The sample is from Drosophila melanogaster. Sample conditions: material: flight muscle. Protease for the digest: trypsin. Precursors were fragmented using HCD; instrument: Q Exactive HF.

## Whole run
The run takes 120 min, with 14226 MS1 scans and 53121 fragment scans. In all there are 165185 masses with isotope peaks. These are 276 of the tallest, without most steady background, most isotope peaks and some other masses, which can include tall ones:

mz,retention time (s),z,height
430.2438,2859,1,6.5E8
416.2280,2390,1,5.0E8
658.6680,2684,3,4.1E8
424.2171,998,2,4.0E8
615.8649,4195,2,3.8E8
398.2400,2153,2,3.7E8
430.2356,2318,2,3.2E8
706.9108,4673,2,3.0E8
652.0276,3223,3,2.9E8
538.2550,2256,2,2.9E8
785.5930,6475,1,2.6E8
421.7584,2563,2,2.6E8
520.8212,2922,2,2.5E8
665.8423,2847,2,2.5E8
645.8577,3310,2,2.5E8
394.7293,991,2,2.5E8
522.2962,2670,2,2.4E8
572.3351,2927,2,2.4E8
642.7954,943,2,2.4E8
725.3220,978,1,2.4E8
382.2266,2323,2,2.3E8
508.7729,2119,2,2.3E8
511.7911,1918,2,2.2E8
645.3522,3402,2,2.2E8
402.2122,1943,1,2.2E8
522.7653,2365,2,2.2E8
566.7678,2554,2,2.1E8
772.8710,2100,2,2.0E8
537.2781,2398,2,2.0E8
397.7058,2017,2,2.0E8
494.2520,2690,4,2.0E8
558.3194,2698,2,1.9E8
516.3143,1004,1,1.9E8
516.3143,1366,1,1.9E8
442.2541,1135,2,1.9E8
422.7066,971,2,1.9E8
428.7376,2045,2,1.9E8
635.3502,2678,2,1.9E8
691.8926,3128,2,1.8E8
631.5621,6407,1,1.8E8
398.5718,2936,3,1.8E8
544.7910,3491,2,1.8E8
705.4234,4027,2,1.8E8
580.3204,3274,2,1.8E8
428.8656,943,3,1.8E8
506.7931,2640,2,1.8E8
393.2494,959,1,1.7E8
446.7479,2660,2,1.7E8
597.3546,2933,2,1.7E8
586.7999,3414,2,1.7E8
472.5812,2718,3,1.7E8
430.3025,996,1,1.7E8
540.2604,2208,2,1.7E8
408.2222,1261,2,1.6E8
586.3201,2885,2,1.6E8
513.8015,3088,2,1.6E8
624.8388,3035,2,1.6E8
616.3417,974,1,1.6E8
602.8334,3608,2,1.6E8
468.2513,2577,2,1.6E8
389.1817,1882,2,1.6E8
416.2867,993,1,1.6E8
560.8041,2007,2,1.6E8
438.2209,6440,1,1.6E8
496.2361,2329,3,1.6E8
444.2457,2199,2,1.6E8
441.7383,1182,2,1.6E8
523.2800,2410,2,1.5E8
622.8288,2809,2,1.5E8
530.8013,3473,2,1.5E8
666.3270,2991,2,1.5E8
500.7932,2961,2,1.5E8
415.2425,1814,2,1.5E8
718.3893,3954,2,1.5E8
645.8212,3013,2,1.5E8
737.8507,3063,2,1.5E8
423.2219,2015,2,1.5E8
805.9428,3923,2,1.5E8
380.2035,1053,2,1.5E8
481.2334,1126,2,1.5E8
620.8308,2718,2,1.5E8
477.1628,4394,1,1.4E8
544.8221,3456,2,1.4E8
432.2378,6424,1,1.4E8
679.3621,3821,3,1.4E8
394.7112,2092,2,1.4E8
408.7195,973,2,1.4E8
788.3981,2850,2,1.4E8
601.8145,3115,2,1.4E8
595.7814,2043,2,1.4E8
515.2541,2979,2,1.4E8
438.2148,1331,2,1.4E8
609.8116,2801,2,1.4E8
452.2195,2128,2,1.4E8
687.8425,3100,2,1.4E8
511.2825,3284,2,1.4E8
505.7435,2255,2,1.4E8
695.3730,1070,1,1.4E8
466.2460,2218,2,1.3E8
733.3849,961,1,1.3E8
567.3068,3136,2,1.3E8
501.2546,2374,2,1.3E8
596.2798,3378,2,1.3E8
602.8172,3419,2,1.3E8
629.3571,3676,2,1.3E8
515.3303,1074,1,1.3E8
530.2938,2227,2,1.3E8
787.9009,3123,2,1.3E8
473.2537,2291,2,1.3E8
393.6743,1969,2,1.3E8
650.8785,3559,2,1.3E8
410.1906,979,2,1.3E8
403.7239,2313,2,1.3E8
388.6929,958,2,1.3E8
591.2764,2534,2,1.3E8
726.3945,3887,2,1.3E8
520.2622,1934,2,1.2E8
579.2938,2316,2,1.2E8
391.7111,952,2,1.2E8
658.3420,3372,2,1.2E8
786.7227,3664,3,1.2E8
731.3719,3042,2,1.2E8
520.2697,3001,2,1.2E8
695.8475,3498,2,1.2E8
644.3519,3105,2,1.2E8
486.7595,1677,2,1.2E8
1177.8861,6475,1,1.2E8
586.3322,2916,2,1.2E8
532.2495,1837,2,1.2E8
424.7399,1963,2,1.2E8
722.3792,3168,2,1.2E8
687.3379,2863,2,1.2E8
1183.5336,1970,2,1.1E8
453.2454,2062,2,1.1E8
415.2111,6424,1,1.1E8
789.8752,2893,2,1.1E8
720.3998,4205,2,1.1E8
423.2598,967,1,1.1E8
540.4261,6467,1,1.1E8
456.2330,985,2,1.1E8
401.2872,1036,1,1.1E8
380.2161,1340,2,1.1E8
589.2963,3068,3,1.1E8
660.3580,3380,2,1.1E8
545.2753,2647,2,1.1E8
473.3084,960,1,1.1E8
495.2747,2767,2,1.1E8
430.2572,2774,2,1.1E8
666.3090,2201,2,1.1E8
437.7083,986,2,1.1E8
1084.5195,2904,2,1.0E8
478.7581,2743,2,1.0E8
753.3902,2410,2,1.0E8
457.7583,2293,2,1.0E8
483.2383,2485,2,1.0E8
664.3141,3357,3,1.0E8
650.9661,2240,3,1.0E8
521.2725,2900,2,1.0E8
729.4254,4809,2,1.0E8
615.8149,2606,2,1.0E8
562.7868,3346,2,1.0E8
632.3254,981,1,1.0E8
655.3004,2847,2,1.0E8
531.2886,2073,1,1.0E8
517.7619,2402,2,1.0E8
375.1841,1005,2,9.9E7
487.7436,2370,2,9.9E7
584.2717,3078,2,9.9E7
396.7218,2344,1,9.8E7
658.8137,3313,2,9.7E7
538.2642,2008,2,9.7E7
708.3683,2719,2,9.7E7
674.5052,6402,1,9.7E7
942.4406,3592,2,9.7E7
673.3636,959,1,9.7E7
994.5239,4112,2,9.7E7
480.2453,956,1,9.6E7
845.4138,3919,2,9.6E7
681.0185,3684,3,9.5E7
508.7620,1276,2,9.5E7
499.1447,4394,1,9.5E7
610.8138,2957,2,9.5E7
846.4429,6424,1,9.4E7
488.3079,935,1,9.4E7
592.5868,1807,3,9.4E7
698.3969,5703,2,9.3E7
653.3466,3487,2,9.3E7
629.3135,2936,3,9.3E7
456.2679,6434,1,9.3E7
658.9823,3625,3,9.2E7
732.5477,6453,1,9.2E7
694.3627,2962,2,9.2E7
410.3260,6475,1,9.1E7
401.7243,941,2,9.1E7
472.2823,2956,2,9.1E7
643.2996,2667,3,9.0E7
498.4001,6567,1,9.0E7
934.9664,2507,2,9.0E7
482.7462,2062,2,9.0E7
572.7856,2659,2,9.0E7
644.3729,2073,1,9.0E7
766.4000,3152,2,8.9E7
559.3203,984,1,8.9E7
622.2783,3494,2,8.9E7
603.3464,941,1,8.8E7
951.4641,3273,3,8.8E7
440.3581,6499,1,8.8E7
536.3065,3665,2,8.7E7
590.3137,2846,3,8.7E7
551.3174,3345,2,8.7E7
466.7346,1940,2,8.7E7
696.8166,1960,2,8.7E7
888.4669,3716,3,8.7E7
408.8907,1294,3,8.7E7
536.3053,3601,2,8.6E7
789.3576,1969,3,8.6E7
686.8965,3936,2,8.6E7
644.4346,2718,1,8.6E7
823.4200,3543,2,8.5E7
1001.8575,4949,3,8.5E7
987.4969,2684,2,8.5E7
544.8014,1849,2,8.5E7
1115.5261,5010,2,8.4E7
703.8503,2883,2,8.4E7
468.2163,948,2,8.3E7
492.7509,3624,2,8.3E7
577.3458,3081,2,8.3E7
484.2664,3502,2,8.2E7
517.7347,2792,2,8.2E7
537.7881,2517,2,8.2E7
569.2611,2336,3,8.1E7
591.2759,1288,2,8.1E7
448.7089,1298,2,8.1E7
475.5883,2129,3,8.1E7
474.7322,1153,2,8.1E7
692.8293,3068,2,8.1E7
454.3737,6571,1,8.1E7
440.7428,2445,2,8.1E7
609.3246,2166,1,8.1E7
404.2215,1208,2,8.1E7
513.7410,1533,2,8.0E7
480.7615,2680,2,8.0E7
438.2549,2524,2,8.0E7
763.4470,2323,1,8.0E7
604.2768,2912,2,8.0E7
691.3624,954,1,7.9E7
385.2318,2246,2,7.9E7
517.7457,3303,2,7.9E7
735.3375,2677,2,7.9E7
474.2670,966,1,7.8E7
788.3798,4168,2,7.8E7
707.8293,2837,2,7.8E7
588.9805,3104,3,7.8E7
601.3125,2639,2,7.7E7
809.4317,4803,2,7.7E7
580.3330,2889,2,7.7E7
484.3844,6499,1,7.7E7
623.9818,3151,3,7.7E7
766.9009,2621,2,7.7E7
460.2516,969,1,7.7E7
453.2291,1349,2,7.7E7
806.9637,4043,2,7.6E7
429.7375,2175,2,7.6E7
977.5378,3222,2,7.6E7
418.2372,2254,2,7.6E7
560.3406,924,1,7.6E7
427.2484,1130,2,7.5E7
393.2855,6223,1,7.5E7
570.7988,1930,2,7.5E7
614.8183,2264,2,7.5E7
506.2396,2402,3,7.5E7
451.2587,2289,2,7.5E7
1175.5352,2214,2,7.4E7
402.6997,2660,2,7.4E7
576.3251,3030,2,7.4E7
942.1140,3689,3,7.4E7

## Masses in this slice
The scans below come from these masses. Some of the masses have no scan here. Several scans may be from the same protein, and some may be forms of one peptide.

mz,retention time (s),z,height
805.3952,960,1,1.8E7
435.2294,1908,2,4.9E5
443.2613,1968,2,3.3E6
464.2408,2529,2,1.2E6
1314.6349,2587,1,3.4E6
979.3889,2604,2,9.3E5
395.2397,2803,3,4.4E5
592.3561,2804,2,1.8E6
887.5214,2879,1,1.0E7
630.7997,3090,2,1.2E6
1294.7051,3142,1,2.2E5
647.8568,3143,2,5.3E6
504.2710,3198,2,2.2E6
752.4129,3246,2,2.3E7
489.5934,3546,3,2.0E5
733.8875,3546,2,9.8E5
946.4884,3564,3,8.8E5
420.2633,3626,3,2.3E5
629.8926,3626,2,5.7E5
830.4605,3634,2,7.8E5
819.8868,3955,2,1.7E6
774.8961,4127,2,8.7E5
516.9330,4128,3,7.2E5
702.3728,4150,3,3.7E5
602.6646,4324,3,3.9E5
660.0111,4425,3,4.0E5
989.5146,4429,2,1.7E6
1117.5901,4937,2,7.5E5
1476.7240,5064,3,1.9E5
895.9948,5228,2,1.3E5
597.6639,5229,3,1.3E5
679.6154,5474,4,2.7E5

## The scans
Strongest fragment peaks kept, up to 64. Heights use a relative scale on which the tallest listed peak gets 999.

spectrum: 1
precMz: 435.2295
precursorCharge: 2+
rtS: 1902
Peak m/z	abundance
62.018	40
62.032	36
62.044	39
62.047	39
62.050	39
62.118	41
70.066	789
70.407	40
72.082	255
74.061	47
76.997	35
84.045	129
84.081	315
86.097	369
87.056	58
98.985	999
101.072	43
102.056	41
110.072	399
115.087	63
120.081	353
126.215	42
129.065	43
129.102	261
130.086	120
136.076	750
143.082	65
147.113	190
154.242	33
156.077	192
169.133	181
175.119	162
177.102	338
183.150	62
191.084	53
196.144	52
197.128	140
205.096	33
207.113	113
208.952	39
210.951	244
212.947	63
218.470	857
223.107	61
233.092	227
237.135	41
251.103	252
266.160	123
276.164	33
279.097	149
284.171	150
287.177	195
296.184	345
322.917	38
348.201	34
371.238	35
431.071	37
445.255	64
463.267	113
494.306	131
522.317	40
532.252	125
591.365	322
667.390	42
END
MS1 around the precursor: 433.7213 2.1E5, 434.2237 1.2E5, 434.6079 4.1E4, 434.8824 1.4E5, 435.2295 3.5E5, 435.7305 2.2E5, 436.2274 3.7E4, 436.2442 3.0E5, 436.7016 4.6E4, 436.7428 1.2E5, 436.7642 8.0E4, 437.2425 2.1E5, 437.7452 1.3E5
Proposed sequence: YDPPLHK
Probability: 85%
Runners-up: none of these [15%]
Marked peaks: 70.07 -> imm(P) | 84.08 -> imm(K-NH3) | 86.10 -> imm(L/I) | 110.07 -> imm(H) | 129.10 -> y1-H2O | 130.09 -> y1-NH3 | 136.08 -> imm(Y) | 147.11 -> y1 | 251.10 -> a2 | 266.16 -> y2-H2O | 279.10 -> b2 | 284.17 -> y2 | 296.18 -> y5++ | 348.20 -> internal-PLH | 445.26 -> internal-PPLH | 494.31 -> y4 | 591.37 -> y5

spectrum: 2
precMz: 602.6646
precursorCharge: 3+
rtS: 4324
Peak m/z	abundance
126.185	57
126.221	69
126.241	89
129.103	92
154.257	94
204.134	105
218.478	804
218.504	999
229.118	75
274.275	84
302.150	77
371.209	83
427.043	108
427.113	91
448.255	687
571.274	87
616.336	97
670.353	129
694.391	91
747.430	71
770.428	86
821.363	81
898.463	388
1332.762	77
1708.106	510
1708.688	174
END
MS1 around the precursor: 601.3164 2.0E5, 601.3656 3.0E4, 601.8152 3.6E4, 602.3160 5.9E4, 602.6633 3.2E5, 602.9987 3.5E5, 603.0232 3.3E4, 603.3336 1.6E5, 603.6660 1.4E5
Proposed sequence: GELRDVVELTFVPFGK
Probability: 90%
Marked peaks: 129.10 -> y1-H2O | 204.13 -> y2 | 302.15 -> internal-PFG | 448.26 -> y4 | 670.35 -> b6 | 694.39 -> y6 | 898.46 -> b8

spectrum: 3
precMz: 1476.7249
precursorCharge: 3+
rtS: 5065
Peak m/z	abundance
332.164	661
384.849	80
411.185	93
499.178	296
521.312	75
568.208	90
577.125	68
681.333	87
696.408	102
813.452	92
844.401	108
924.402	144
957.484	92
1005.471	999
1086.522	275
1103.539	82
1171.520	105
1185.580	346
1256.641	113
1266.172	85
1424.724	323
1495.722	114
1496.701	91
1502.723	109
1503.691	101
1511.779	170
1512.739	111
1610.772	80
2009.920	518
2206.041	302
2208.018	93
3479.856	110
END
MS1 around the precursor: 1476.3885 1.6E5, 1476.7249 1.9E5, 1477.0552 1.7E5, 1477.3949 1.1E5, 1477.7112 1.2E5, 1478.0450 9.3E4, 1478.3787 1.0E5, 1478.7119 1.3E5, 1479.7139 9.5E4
Proposed sequence: no confident match

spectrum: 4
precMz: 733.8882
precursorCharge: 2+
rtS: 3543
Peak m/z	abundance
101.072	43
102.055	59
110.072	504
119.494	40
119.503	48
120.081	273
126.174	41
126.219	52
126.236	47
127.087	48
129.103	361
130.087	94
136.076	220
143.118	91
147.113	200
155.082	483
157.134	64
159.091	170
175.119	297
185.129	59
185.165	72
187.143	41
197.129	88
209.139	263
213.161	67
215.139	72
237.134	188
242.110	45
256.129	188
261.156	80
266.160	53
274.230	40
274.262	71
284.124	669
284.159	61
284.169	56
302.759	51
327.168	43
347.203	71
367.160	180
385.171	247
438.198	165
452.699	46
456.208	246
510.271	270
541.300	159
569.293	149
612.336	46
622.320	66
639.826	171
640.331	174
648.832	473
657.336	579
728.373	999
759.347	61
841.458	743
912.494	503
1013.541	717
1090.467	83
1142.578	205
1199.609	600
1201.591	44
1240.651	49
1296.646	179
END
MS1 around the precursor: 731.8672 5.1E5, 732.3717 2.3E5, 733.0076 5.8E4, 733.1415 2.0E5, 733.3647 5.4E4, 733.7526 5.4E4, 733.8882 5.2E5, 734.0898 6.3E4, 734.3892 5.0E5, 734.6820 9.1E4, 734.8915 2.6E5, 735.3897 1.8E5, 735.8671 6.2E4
Proposed sequence: VAPGETALAFYTAR
Probability: 99%
Marked peaks: 102.06 -> imm(E) | 120.08 -> imm(F) | 127.09 -> internal-PG-CO | 136.08 -> imm(Y) | 143.12 -> a2 | 155.08 -> internal-PG | 157.13 -> internal-AL-CO | 175.12 -> y1 | 185.13 -> internal-AL | 284.12 -> internal-PGE | 347.20 -> y3 | 385.17 -> internal-PGET | 456.21 -> internal-PGETA | 510.27 -> y4 | 569.29 -> internal-PGETAL | 639.83 -> y12-H2O++ | 640.33 -> y12-H2O++ iso1 | 648.83 -> y12++ | 657.34 -> y5 | 728.37 -> y6 | 841.46 -> y7 | 912.49 -> y8 | 1013.54 -> y9 | 1142.58 -> y10 | 1199.61 -> y11 | 1296.65 -> y12

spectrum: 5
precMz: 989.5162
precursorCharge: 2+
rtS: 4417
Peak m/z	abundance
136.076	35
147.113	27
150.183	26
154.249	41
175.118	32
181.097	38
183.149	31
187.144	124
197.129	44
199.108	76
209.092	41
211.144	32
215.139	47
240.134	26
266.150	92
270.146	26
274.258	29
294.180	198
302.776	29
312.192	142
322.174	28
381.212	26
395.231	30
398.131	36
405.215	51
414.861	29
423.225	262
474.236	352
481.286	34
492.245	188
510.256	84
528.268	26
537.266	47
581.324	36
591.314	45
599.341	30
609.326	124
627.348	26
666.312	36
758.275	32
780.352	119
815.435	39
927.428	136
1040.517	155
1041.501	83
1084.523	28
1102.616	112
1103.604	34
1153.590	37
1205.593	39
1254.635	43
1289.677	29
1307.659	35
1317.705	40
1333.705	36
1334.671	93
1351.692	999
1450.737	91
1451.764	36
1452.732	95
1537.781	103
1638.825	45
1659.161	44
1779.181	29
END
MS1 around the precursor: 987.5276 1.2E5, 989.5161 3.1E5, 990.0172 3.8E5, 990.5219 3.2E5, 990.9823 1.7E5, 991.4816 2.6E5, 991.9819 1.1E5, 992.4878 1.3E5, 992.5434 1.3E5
Proposed sequence: EPLTSVPTILFNEQFDK
Probability: 98%
Marked peaks: 147.11 -> y1 | 183.15 -> internal-PL-CO | 187.14 -> internal-LT-CO | 197.13 -> internal-VP | 199.11 -> a2 | 209.09 -> b2-H2O | 211.14 -> internal-PL | 215.14 -> internal-LT | 312.19 -> a3 | 322.17 -> b3-H2O | 423.23 -> b4-H2O | 510.26 -> b5-H2O | 528.27 -> b5 | 537.27 -> y4 | 609.33 -> b6-H2O | 666.31 -> y5 | 780.35 -> y6 | 927.43 -> y7 | 1040.52 -> y8 | 1153.59 -> y9 | 1254.64 -> y10 | 1334.67 -> y11-NH3 | 1351.69 -> y11 | 1537.78 -> y13 | 1638.83 -> y14

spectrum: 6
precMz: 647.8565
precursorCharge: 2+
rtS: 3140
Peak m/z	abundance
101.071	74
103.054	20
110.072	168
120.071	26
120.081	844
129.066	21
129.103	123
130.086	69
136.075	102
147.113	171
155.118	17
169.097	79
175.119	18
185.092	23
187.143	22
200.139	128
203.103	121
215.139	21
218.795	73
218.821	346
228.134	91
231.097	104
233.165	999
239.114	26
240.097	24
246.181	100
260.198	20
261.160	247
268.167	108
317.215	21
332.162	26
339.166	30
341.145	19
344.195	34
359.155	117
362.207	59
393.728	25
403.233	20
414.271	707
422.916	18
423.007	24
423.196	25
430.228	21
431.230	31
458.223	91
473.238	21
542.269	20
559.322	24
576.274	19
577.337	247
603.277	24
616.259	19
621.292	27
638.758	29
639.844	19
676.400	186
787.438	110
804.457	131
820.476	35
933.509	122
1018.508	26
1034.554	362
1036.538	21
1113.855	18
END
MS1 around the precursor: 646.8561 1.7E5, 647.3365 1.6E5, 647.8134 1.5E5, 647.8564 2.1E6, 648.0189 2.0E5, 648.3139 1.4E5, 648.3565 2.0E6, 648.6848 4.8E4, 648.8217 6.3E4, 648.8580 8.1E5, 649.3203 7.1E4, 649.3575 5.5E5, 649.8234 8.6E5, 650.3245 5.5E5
Proposed sequence: FITEQVYPAVK
Probability: 99%
Marked peaks: 101.07 -> imm(Q) | 120.08 -> imm(F) | 129.10 -> y1-H2O | 130.09 -> y1-NH3 | 136.08 -> imm(Y) | 147.11 -> y1 | 169.10 -> internal-PA | 187.14 -> internal-IT-CO | 200.14 -> internal-QV-CO | 203.10 -> internal-TE-CO | 215.14 -> internal-IT | 228.13 -> internal-QV | 231.10 -> internal-TE | 233.17 -> a2 | 246.18 -> y2 | 261.16 -> b2 | 268.17 -> internal-PAV | 317.22 -> y3 | 332.16 -> internal-YPA | 341.15 -> internal-TEQ-H2O | 344.20 -> b3-H2O | 359.16 -> internal-TEQ | 362.21 -> b3 | 414.27 -> y4 | 431.23 -> internal-VYPA | 458.22 -> internal-TEQV | 473.24 -> b4-H2O | 577.34 -> y5 | 676.40 -> y6 | 787.44 -> y7-NH3 | 804.46 -> y7 | 933.51 -> y8 | 1034.55 -> y9

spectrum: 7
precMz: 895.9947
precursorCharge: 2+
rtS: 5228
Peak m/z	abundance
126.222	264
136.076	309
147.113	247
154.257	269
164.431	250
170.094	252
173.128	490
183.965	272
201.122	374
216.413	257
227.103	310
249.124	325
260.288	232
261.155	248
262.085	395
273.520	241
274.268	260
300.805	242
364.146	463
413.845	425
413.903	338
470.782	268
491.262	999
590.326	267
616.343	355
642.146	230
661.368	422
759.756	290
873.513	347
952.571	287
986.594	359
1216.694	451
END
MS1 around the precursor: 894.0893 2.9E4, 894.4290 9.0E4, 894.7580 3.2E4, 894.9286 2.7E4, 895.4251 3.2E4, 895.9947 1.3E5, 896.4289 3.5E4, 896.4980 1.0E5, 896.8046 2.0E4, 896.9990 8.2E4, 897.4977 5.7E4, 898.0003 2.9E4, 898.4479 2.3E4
Proposed sequence: TVNM(+15.99)LETIVLAVVMNK
Probability: 99%
Marked peaks: 147.11 -> y1 | 173.13 -> a2 | 201.12 -> b2 | 261.16 -> y2 | 491.26 -> y4 | 590.33 -> y5 | 661.37 -> y6 | 873.51 -> y8 | 986.59 -> y9 | 1216.69 -> y11

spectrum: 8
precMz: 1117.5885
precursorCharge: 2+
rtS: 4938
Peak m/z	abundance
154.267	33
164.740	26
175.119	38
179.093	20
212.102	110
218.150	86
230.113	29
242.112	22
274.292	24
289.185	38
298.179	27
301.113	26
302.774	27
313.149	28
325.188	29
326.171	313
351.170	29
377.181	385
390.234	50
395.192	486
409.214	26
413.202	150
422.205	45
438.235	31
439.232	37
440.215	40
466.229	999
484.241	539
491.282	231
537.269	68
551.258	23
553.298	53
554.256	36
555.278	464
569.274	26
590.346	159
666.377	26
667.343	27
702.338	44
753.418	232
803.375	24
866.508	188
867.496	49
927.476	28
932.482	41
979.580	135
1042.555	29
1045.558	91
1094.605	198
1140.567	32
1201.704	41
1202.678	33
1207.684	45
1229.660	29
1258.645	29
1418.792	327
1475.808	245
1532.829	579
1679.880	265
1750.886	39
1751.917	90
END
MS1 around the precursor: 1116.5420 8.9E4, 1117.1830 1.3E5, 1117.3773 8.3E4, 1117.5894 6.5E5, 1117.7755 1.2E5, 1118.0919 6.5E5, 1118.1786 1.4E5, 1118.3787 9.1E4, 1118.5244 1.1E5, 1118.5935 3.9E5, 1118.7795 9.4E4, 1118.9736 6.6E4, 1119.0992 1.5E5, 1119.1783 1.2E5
Proposed sequence: (-17.03)-QITSAAFGGPNLDILYVTTAAK
Probability: 99%
Marked peaks: 212.10 -> internal-PN | 218.15 -> y2 | 230.11 -> internal-SAA | 289.19 -> y3 | 298.18 -> a3 | 325.19 -> internal-PNL | 326.17 -> b3 | 377.18 -> internal-SAAF | 390.23 -> y4 | 395.19 -> b4-H2O | 413.20 -> b4 | 440.22 -> internal-PNLD | 466.23 -> b5-H2O | 484.24 -> b5 | 491.28 -> y5 | 537.27 -> b6-H2O | 553.30 -> internal-PNLDI | 555.28 -> b6 | 590.35 -> y6 | 666.38 -> internal-PNLDIL | 702.34 -> b7 | 753.42 -> y7 | 866.51 -> y8 | 979.58 -> y9 | 1094.61 -> y10 | 1140.57 -> b12 | 1207.68 -> y11 | 1418.79 -> y13 | 1475.81 -> y14 | 1532.83 -> y15 | 1679.88 -> y16

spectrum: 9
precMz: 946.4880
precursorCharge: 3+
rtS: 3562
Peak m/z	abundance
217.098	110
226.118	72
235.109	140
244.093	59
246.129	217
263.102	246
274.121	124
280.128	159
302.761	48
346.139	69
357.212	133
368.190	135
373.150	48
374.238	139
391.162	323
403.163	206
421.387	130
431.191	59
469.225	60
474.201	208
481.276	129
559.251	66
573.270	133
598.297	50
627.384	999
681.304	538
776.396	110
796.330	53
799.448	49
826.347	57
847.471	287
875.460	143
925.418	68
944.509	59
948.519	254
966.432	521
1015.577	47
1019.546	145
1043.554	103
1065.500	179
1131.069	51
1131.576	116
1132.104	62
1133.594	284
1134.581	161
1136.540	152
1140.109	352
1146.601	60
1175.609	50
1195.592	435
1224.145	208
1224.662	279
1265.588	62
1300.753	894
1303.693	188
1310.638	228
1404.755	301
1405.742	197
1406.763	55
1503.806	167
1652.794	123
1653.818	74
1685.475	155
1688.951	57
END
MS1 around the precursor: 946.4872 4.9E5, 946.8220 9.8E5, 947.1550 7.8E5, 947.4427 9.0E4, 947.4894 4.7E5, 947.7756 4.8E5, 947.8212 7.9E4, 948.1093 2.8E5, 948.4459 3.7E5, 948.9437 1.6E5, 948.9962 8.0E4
Proposed sequence: FDQPAPAGTTYK(+57.02)VTGLNATGYPGVNLK
Probability: 85%
Runners-up: none of these [15%]
Marked peaks: 226.12 -> internal-PAG | 235.11 -> a2 | 263.10 -> b2 | 357.21 -> y3-NH3 | 368.19 -> internal-PGVN | 373.15 -> b3-H2O | 374.24 -> y3 | 391.16 -> b3 | 481.28 -> internal-PGVNL | 559.25 -> b5 | 627.38 -> y6 | 847.47 -> y8 | 948.52 -> y9 | 1019.55 -> y10 | 1131.58 -> y22-NH3++ | 1133.59 -> y11 | 1140.11 -> y22++ | 1175.61 -> y23++ | 1224.15 -> y24++ | 1303.69 -> y13 | 1404.76 -> y14 | 1503.81 -> y15 | 1688.95 -> y16

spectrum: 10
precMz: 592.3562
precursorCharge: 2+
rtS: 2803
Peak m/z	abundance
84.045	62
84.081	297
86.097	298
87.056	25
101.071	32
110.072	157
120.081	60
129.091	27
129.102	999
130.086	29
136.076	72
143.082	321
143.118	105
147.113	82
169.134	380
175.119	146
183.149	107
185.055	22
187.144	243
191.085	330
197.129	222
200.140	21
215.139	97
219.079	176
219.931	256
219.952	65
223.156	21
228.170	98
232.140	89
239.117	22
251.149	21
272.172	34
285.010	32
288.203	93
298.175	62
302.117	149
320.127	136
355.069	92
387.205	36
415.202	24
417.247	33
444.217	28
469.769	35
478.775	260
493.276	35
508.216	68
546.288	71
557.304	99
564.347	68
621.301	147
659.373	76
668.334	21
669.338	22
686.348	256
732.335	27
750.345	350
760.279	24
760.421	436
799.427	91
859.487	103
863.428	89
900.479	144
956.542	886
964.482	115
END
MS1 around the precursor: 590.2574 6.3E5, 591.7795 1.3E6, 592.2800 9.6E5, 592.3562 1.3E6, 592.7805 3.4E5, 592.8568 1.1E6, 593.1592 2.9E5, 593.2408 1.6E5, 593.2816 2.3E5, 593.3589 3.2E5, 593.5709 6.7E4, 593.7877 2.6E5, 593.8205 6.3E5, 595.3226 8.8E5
Proposed sequence: KVPVTLEEIR
Probability: 99%
Marked peaks: 84.05 -> imm(E-H2O) | 84.08 -> imm(K-NH3) | 86.10 -> imm(L/I) | 175.12 -> y1 | 228.17 -> b2 | 288.20 -> y2 | 298.18 -> internal-PVT | 417.25 -> y3 | 469.77 -> y8-H2O++ | 478.78 -> y8++ | 546.29 -> y4 | 659.37 -> y5 | 760.42 -> y6 | 859.49 -> y7 | 956.54 -> y8

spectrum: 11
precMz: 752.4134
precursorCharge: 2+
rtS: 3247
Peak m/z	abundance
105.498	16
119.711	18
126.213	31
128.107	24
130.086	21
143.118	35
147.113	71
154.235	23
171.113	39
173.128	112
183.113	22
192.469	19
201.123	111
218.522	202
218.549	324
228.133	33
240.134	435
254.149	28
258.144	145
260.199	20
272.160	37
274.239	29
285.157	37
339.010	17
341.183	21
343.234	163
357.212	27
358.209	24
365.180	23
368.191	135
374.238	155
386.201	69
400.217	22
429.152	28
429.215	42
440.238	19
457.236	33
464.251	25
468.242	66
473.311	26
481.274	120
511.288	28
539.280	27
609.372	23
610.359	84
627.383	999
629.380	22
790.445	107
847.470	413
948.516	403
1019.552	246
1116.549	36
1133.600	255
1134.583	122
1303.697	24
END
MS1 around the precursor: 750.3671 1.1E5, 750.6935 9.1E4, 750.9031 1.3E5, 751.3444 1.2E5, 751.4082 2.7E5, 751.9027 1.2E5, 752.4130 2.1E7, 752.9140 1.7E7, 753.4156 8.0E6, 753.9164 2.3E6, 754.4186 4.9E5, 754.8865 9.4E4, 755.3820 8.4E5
Compared with scan 9, this peptide measures about 1333.63 Da lighter. The peaks in common include that scan's y3, y6, y8, y9, y10, y11 and y13.
Proposed sequence: VTGLNATGYPGVNLK
Probability: 99%
Marked peaks: 130.09 -> y1-NH3 | 143.12 -> internal-GL-CO | 147.11 -> y1 | 171.11 -> internal-GL | 173.13 -> a2 | 183.11 -> b2-H2O | 201.12 -> b2 | 228.13 -> internal-LN | 240.13 -> b3-H2O | 254.15 -> internal-PGV | 258.14 -> b3 | 260.20 -> y2 | 272.16 -> internal-TGL | 285.16 -> internal-GLN | 357.21 -> y3-NH3 | 368.19 -> internal-PGVN | 374.24 -> y3 | 386.20 -> internal-TGLN | 400.22 -> internal-LNAT | 468.24 -> b5-NH3 | 473.31 -> y4 | 481.27 -> internal-PGVNL | 539.28 -> b6-NH3 | 610.36 -> y6-NH3 | 627.38 -> y6 | 790.45 -> y7 | 847.47 -> y8 | 948.52 -> y9 | 1019.55 -> y10 | 1133.60 -> y11 | 1303.70 -> y13

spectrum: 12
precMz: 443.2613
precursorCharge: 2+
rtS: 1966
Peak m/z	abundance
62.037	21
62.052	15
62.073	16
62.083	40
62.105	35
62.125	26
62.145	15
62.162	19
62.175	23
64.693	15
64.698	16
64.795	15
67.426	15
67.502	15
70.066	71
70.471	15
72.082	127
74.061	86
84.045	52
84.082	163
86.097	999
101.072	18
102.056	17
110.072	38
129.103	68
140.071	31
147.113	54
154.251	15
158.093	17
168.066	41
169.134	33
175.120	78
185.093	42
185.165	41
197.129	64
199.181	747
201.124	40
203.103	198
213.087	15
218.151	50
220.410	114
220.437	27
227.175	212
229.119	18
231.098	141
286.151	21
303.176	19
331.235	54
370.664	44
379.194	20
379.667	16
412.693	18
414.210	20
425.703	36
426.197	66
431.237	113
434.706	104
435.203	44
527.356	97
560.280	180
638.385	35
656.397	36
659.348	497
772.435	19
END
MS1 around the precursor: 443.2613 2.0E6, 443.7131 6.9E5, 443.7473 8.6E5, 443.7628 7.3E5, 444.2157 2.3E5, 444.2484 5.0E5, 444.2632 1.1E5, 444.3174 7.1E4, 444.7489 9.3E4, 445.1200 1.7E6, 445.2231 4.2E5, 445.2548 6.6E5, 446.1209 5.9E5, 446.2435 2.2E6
Proposed sequence: LIVEQQR
Probability: 99%
Marked peaks: 72.08 -> imm(V) | 84.05 -> imm(E-H2O) | 86.10 -> imm(L/I) | 101.07 -> imm(Q) | 102.06 -> imm(E) | 158.09 -> y1-NH3 | 175.12 -> y1 | 199.18 -> a2 | 201.12 -> internal-VE-CO | 227.18 -> b2 | 229.12 -> internal-VE | 286.15 -> y2-NH3 | 303.18 -> y2 | 414.21 -> y3-NH3 | 431.24 -> y3 | 560.28 -> y4 | 659.35 -> y5 | 772.44 -> y6

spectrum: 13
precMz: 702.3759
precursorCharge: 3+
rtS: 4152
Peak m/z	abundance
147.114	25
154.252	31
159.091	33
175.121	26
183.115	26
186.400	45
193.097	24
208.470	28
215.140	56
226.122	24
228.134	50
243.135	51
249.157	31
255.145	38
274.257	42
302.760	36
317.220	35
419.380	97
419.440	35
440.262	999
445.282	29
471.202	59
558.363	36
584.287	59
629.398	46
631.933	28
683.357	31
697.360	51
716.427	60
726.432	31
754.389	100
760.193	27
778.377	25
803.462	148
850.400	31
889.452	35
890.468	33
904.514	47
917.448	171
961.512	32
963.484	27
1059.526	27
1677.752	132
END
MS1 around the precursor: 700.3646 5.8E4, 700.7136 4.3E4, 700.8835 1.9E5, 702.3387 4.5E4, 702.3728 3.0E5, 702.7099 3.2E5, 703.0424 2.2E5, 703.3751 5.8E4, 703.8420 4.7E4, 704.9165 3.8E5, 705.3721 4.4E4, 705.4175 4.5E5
Proposed sequence: AFHDLIGYINGTSSAIQGIK
Probability: 99%
Marked peaks: 147.11 -> y1 | 317.22 -> y3 | 445.28 -> y4 | 471.20 -> b4 | 558.36 -> y5 | 584.29 -> b5 | 629.40 -> y6 | 697.36 -> b6 | 716.43 -> y7 | 754.39 -> b7 | 803.46 -> y8 | 904.51 -> y9 | 917.45 -> b8 | 961.51 -> y10

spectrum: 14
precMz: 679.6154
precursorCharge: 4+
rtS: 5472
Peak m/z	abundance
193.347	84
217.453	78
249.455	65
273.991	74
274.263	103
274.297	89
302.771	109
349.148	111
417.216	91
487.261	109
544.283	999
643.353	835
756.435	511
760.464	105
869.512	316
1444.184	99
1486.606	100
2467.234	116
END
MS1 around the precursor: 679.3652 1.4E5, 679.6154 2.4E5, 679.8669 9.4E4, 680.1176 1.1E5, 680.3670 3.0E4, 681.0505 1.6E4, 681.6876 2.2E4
Proposed sequence: no peptide assigned

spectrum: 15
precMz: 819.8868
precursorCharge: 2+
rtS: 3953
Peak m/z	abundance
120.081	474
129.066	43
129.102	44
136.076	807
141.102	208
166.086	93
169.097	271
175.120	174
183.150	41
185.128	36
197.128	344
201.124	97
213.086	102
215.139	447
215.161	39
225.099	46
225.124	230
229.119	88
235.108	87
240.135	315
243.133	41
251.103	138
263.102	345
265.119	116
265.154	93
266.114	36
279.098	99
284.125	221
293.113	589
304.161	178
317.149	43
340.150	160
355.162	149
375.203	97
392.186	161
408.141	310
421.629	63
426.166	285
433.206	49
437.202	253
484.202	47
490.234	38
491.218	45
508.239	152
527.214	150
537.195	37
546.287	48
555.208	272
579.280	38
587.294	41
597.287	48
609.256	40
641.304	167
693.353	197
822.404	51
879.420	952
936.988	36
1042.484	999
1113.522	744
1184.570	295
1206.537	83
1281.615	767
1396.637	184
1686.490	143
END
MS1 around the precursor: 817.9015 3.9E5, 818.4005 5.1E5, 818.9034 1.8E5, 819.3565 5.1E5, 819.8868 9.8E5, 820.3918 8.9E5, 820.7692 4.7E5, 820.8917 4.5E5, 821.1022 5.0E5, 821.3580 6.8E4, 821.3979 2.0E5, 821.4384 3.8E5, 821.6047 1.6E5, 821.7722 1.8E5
Proposed sequence: EIDPAAYGEFLEER
Probability: 99%
Marked peaks: 120.08 -> imm(F) | 136.08 -> imm(Y) | 141.10 -> internal-PA-CO | 169.10 -> internal-PA | 175.12 -> y1 | 201.12 -> internal-ID-CO | 213.09 -> internal-DP | 215.14 -> a2 | 225.12 -> b2-H2O | 229.12 -> internal-ID | 235.11 -> internal-AY | 240.14 -> internal-PAA | 243.13 -> b2 | 284.13 -> internal-DPA | 304.16 -> y2 | 340.15 -> b3-H2O | 355.16 -> internal-DPAA | 433.21 -> y3 | 437.20 -> b4-H2O | 508.24 -> b5-H2O | 546.29 -> y4 | 579.28 -> b6-H2O | 597.29 -> b6 | 641.30 -> y11++ | 693.35 -> y5 | 822.40 -> y6 | 879.42 -> y7 | 1042.48 -> y8 | 1113.52 -> y9 | 1184.57 -> y10 | 1281.62 -> y11 | 1396.64 -> y12

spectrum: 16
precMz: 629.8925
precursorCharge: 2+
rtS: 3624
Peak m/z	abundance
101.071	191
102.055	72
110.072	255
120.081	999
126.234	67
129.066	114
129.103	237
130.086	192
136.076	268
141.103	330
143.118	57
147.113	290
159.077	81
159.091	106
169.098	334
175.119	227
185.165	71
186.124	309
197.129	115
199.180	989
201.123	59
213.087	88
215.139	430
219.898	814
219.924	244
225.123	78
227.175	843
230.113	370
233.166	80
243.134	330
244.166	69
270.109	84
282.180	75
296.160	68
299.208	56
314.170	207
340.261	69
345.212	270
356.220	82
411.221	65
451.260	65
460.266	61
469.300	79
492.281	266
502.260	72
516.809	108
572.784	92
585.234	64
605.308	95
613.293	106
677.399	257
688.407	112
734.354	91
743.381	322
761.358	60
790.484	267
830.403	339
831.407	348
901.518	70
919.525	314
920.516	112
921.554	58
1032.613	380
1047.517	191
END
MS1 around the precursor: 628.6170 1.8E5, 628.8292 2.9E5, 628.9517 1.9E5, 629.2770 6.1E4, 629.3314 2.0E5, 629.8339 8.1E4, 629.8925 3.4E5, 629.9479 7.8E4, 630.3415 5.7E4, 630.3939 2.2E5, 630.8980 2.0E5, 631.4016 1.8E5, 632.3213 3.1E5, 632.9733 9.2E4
Proposed sequence: ILLEIK(+57.02)FPTK
Probability: 90%
Marked peaks: 102.06 -> imm(E) | 120.08 -> imm(F) | 129.10 -> y1-H2O | 130.09 -> y1-NH3 | 147.11 -> y1 | 199.18 -> a2 | 215.14 -> internal-LE-CO | 225.12 -> internal-LE-H2O | 227.18 -> b2 | 243.13 -> internal-LE | 299.21 -> internal-IK(+57.02) | 340.26 -> b3 | 345.21 -> y3 | 356.22 -> internal-LLE | 451.26 -> y7-H2O++ | 460.27 -> y7++ | 469.30 -> b4 | 492.28 -> y4 | 516.81 -> y8++ | 677.40 -> y5 | 790.48 -> y6 | 901.52 -> y7-H2O | 919.53 -> y7 | 1032.61 -> y8

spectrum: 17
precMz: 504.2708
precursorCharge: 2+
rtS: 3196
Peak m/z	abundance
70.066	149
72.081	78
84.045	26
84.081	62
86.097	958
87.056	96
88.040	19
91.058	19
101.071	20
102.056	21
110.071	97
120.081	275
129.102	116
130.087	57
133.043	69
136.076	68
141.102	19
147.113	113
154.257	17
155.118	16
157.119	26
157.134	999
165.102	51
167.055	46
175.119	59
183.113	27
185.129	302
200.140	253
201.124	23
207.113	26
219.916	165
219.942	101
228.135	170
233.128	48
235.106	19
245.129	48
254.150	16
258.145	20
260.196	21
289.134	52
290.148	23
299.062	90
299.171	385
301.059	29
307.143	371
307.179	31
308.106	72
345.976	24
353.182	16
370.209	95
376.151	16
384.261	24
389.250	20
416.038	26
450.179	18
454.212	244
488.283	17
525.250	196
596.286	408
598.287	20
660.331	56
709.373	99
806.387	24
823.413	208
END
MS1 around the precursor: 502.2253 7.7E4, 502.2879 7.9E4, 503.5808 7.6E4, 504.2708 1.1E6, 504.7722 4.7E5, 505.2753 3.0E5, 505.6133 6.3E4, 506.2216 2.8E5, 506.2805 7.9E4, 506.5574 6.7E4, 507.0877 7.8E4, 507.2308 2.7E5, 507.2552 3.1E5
Proposed sequence: AINIAAFC(+57.02)K
Probability: 99%
Marked peaks: 84.08 -> imm(K-NH3) | 86.10 -> imm(L/I) | 87.06 -> imm(N) | 120.08 -> imm(F) | 129.10 -> y1-H2O | 130.09 -> y1-NH3 | 133.04 -> imm(C(cam)) | 147.11 -> y1 | 157.13 -> a2 | 185.13 -> b2 | 200.14 -> internal-IN-CO | 228.14 -> internal-IN | 289.13 -> y2-H2O | 290.15 -> internal-AAF | 299.17 -> b3 | 307.14 -> y2 | 308.11 -> internal-FC(+57.02) | 370.21 -> internal-NIAA | 450.18 -> internal-AAFC(+57.02) | 454.21 -> y3 | 525.25 -> y4 | 596.29 -> y5 | 709.37 -> y6 | 806.39 -> y7-NH3 | 823.41 -> y7

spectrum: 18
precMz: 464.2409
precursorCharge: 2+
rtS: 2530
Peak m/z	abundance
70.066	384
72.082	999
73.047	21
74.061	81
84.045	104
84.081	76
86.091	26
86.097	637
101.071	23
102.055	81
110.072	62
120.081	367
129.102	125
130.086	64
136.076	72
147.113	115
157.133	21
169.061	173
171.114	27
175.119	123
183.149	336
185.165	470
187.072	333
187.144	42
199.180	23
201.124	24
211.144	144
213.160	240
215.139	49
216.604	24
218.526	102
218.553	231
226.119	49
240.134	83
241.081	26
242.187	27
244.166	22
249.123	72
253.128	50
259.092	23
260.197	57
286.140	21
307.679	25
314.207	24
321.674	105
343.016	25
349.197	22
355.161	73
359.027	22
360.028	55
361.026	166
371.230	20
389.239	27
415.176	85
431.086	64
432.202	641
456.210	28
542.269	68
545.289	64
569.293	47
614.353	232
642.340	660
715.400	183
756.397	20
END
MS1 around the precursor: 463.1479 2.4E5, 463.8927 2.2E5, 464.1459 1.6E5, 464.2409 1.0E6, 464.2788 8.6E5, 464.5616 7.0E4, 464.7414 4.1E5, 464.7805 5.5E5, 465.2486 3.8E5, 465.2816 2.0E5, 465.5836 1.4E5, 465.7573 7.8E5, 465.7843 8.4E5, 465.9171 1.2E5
Proposed sequence: EGVPLPC(+57.02)R
Probability: 98%
Marked peaks: 70.07 -> imm(P) | 72.08 -> imm(V) | 84.05 -> imm(E-H2O) | 86.10 -> imm(L/I) | 102.06 -> a1 | 169.06 -> b2-H2O | 175.12 -> y1 | 183.15 -> internal-PL-CO | 187.07 -> b2 | 211.14 -> internal-PL | 286.14 -> b3 | 321.67 -> y5++ | 415.18 -> y3-NH3 | 432.20 -> y3 | 545.29 -> y4 | 642.34 -> y5

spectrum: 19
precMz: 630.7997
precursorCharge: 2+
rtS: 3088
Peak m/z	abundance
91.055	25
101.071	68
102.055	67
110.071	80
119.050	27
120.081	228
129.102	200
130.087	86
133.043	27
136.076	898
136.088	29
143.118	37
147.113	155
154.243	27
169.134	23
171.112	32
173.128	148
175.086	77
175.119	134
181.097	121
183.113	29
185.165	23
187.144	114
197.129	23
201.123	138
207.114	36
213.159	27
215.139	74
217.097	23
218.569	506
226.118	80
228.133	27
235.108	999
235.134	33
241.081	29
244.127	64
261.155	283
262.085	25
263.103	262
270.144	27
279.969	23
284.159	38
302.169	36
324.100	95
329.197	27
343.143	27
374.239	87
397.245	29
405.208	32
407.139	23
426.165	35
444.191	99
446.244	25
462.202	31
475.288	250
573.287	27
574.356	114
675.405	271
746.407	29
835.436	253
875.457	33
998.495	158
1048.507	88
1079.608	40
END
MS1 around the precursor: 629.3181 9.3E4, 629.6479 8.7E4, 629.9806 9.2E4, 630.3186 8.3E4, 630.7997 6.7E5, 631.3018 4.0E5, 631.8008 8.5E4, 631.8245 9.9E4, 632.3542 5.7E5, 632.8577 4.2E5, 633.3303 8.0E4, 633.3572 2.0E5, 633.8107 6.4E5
Proposed sequence: DFYC(+57.02)TVTINK
Probability: 99%
Marked peaks: 120.08 -> imm(F) | 129.10 -> y1-H2O | 130.09 -> y1-NH3 | 133.04 -> imm(C(cam)) | 136.08 -> imm(Y) | 147.11 -> y1 | 173.13 -> internal-TV-CO | 183.11 -> internal-TV-H2O | 187.14 -> internal-TI-CO | 197.13 -> internal-TI-H2O | 201.12 -> internal-TV | 215.14 -> internal-TI | 228.13 -> internal-IN | 235.11 -> a2 | 244.13 -> y2-NH3 | 261.16 -> y2 | 262.09 -> internal-C(+57.02)T | 263.10 -> b2 | 284.16 -> internal-TVT-H2O | 302.17 -> internal-TVT | 324.10 -> internal-YC(+57.02) | 329.20 -> y6-H2O++ | 374.24 -> y3 | 426.17 -> b3 | 462.20 -> internal-C(+57.02)TVT | 475.29 -> y4 | 573.29 -> y9++ | 574.36 -> y5 | 675.41 -> y6 | 835.44 -> y7 | 998.50 -> y8

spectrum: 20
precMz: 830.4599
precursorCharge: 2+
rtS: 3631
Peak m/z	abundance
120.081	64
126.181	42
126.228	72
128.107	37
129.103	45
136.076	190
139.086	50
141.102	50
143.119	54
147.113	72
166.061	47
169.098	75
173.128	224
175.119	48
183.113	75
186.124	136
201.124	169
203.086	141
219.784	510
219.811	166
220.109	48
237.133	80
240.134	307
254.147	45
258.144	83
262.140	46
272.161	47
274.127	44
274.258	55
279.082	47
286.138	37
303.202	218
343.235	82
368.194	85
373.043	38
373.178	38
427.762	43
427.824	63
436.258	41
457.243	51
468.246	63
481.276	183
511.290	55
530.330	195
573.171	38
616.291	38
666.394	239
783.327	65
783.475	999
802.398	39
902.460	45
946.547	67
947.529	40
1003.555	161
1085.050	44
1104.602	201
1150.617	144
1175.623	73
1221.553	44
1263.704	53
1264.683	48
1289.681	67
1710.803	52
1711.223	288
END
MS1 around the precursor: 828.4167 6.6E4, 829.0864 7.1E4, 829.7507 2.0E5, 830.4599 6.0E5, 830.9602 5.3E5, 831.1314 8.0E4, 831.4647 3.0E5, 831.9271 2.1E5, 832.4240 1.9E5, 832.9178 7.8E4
Against scan 11, this peptide measures about 156.09 Da heavier. The peaks in common include that scan's b2 and b3. Shifted by that mass: scan 11's y1 to 303.20 (y2 here), y3 to 530.33 (y4 here), y6 to 783.48 (y7 here), y8 to 1003.56 (y9 here), y9 to 1104.60 (y10 here).
Proposed sequence: VTGLNATGYPGVNLK(+57.02)V
Probability: 75%
Runners-up: none of these [25%]
Marked peaks: 136.08 -> imm(Y) | 173.13 -> a2 | 183.11 -> b2-H2O | 201.12 -> b2 | 240.13 -> b3-H2O | 254.15 -> internal-PGV | 258.14 -> b3 | 272.16 -> internal-TGL | 303.20 -> y2 | 368.19 -> internal-PGVN | 468.25 -> b5-NH3 | 481.28 -> internal-PGVNL | 530.33 -> y4 | 666.39 -> internal-PGVNLK(+57.02) | 783.48 -> y7 | 1003.56 -> y9 | 1104.60 -> y10 | 1289.68 -> y12

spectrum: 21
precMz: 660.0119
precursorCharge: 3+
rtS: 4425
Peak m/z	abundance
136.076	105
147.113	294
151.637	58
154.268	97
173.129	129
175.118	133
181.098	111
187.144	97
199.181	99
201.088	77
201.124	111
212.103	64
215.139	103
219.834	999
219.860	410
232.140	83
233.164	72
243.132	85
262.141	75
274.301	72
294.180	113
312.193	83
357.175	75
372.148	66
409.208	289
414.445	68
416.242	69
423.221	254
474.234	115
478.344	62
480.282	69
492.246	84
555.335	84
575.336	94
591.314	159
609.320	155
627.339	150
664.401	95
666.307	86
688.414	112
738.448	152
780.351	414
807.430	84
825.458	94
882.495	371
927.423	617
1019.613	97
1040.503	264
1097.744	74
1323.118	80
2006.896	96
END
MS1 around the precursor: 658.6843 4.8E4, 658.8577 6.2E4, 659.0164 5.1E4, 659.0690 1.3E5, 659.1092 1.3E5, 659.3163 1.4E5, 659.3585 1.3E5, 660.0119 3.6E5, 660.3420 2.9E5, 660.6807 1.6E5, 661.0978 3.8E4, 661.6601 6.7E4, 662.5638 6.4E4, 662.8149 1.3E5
The same neutral mass as scan 5, at another charge and at about the same time. Recurring here: that scan's y1, y5, y6, y7 and y8.
Proposed sequence: EPLTSVPTILFNEQFDK
Probability: 99%
Marked peaks: 147.11 -> y1 | 262.14 -> y2 | 312.19 -> a3 | 409.21 -> y3 | 423.22 -> b4-H2O | 609.32 -> b6-H2O | 627.34 -> b6 | 666.31 -> y5 | 780.35 -> y6 | 807.43 -> b8-H2O | 927.42 -> y7 | 1040.50 -> y8

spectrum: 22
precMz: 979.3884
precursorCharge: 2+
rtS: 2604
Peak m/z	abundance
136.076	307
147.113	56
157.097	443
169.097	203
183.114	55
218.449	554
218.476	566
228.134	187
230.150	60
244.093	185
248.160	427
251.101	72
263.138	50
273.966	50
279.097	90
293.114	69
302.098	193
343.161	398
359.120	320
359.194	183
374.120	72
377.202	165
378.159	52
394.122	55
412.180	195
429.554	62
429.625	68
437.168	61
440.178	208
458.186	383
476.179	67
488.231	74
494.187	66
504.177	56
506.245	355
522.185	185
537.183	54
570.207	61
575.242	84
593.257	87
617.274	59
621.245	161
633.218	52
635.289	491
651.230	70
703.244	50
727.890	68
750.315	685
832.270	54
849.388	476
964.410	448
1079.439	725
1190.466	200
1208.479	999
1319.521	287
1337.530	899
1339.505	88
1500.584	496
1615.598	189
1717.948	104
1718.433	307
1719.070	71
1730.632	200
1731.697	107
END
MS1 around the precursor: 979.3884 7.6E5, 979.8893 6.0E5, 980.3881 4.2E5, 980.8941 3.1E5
Proposed sequence: VGADDYEEDDVDEEETK
Probability: 99%
Marked peaks: 136.08 -> imm(Y) | 147.11 -> y1 | 157.10 -> b2 | 228.13 -> b3 | 230.15 -> y2-H2O | 244.09 -> internal-GAD | 248.16 -> y2 | 251.10 -> internal-DY-CO | 279.10 -> internal-DY | 293.11 -> internal-YE | 302.10 -> internal-ADD | 343.16 -> b4 | 359.12 -> internal-GADD | 359.19 -> y3-H2O | 374.12 -> internal-EED | 377.20 -> y3 | 394.12 -> internal-DDY | 440.18 -> b5-H2O | 458.19 -> b5 | 488.23 -> y4-H2O | 506.25 -> y4 | 537.18 -> internal-DYEE | 593.26 -> a6 | 617.27 -> y5-H2O | 621.25 -> b6 | 635.29 -> y5 | 750.32 -> y6 | 849.39 -> y7 | 964.41 -> y8 | 1079.44 -> y9 | 1319.52 -> y11-H2O | 1337.53 -> y11 | 1500.58 -> y12 | 1615.60 -> y13 | 1730.63 -> y14

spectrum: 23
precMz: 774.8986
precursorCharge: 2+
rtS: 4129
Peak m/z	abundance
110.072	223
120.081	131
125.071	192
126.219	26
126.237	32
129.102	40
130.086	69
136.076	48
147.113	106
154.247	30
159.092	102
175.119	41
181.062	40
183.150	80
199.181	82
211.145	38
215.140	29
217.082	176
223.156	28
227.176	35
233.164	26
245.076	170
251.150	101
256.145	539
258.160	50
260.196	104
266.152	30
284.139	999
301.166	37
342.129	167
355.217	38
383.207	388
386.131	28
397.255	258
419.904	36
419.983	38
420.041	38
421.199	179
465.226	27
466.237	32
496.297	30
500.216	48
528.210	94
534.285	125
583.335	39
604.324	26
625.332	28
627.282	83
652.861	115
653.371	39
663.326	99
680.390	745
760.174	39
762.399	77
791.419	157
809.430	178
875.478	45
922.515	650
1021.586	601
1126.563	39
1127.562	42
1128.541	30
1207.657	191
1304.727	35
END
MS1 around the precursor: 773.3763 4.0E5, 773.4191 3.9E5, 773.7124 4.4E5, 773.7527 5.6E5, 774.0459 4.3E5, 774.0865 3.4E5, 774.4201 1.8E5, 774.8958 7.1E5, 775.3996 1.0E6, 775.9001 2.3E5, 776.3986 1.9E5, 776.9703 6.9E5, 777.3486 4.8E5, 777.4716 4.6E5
Proposed sequence: DEPWVLEPWHIK
Probability: 99%
Marked peaks: 110.07 -> imm(H) | 129.10 -> y1-H2O | 130.09 -> y1-NH3 | 147.11 -> y1 | 159.09 -> imm(W) | 217.08 -> a2 | 223.16 -> internal-HI-CO | 245.08 -> b2 | 251.15 -> internal-HI | 256.15 -> internal-PW-CO | 260.20 -> y2 | 284.14 -> internal-PW | 342.13 -> b3 | 383.21 -> internal-PWV | 397.26 -> y3 | 421.20 -> internal-PWH | 500.22 -> a4 | 528.21 -> b4 | 534.29 -> internal-PWHI | 583.34 -> y4 | 604.32 -> y9++ | 625.33 -> internal-PWVLE | 627.28 -> b5 | 652.86 -> y10++ | 680.39 -> y5 | 791.42 -> y6-H2O | 809.43 -> y6 | 922.52 -> y7 | 1021.59 -> y8 | 1207.66 -> y9 | 1304.73 -> y10

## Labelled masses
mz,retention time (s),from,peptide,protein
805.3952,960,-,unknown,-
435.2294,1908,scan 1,YDPPLHK,mRpL9
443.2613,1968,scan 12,LIVEQQR,mRpL11
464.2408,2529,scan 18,EGVPLPC(+57.02)R,mRpL11
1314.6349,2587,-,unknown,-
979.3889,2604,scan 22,VGADDYEEDDVDEEETK,Trp1
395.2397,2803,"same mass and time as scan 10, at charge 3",KVPVTLEEIR,Trp1
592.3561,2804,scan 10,KVPVTLEEIR,Trp1
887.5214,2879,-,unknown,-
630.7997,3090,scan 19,DFYC(+57.02)TVTINK,mRpL9
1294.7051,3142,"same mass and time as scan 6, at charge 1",FITEQVYPAVK,GILT1
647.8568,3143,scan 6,FITEQVYPAVK,GILT1
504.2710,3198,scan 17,AINIAAFC(+57.02)K,mRpL11
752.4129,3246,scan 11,VTGLNATGYPGVNLK,regucalcin-RD
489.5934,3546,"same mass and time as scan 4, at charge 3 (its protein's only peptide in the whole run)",VAPGETALAFYTAR,Cox11 (rests on one peptide)
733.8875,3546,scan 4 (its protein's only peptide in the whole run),VAPGETALAFYTAR,Cox11 (rests on one peptide)
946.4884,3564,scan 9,FDQPAPAGTTYK(+57.02)VTGLNATGYPGVNLK,regucalcin-RD
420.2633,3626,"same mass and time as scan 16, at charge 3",ILLEIK(+57.02)FPTK,regucalcin-RD
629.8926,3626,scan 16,ILLEIK(+57.02)FPTK,regucalcin-RD
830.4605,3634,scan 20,VTGLNATGYPGVNLK(+57.02)V (uncertain),"regucalcin-RD, if the peptide is right"
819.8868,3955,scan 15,EIDPAAYGEFLEER,mRpL11
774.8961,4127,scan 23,DEPWVLEPWHIK,mRpL9
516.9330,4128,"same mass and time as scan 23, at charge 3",DEPWVLEPWHIK,mRpL9
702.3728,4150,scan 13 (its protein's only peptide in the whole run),AFHDLIGYINGTSSAIQGIK,Ptpa (rests on one peptide)
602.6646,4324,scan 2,GELRDVVELTFVPFGK,GILT1
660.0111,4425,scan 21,EPLTSVPTILFNEQFDK,GILT1
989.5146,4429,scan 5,EPLTSVPTILFNEQFDK,GILT1
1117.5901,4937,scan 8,(-17.03)-QITSAAFGGPNLDILYVTTAAK,regucalcin-RD
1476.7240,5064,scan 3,unknown,-
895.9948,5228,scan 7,TVNM(+15.99)LETIVLAVVMNK,mRpL9
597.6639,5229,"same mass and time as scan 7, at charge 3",TVNM(+15.99)LETIVLAVVMNK,mRpL9
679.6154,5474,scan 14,unknown,-

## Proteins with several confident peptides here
- Scans 1, 7, 19 and 23: 4 peptides of Large ribosomal subunit protein bL9m (mRpL9, Q9VF89). These scans cover residues 33-39, 134-161 and 194-203 of its 248 residues.
- Scans 2, 5, 6 and 21: 3 peptides of GILT-like protein 1 (GILT1, Q95RA9). These scans cover residues 41-67 and 177-193 of its 250 residues.
- Scans 8, 9, 11 and 16: 4 peptides of Regucalcin (regucalcin-RD, C6TP78). These scans cover residues 265-323 of its 324 residues. Scan 20 may belong here too.
- Scans 10 and 22: 2 peptides of Translocation protein SEC62 (Trp1, Q9VL50). These scans cover residues 101-110 and 360-376 of its 415 residues.
- Scans 12, 15, 17 and 18: 4 peptides of Large ribosomal subunit protein uL11m (mRpL11, Q9VFJ2). These scans cover residues 47-55, 66-73, 160-173 and 175-181 of its 196 residues.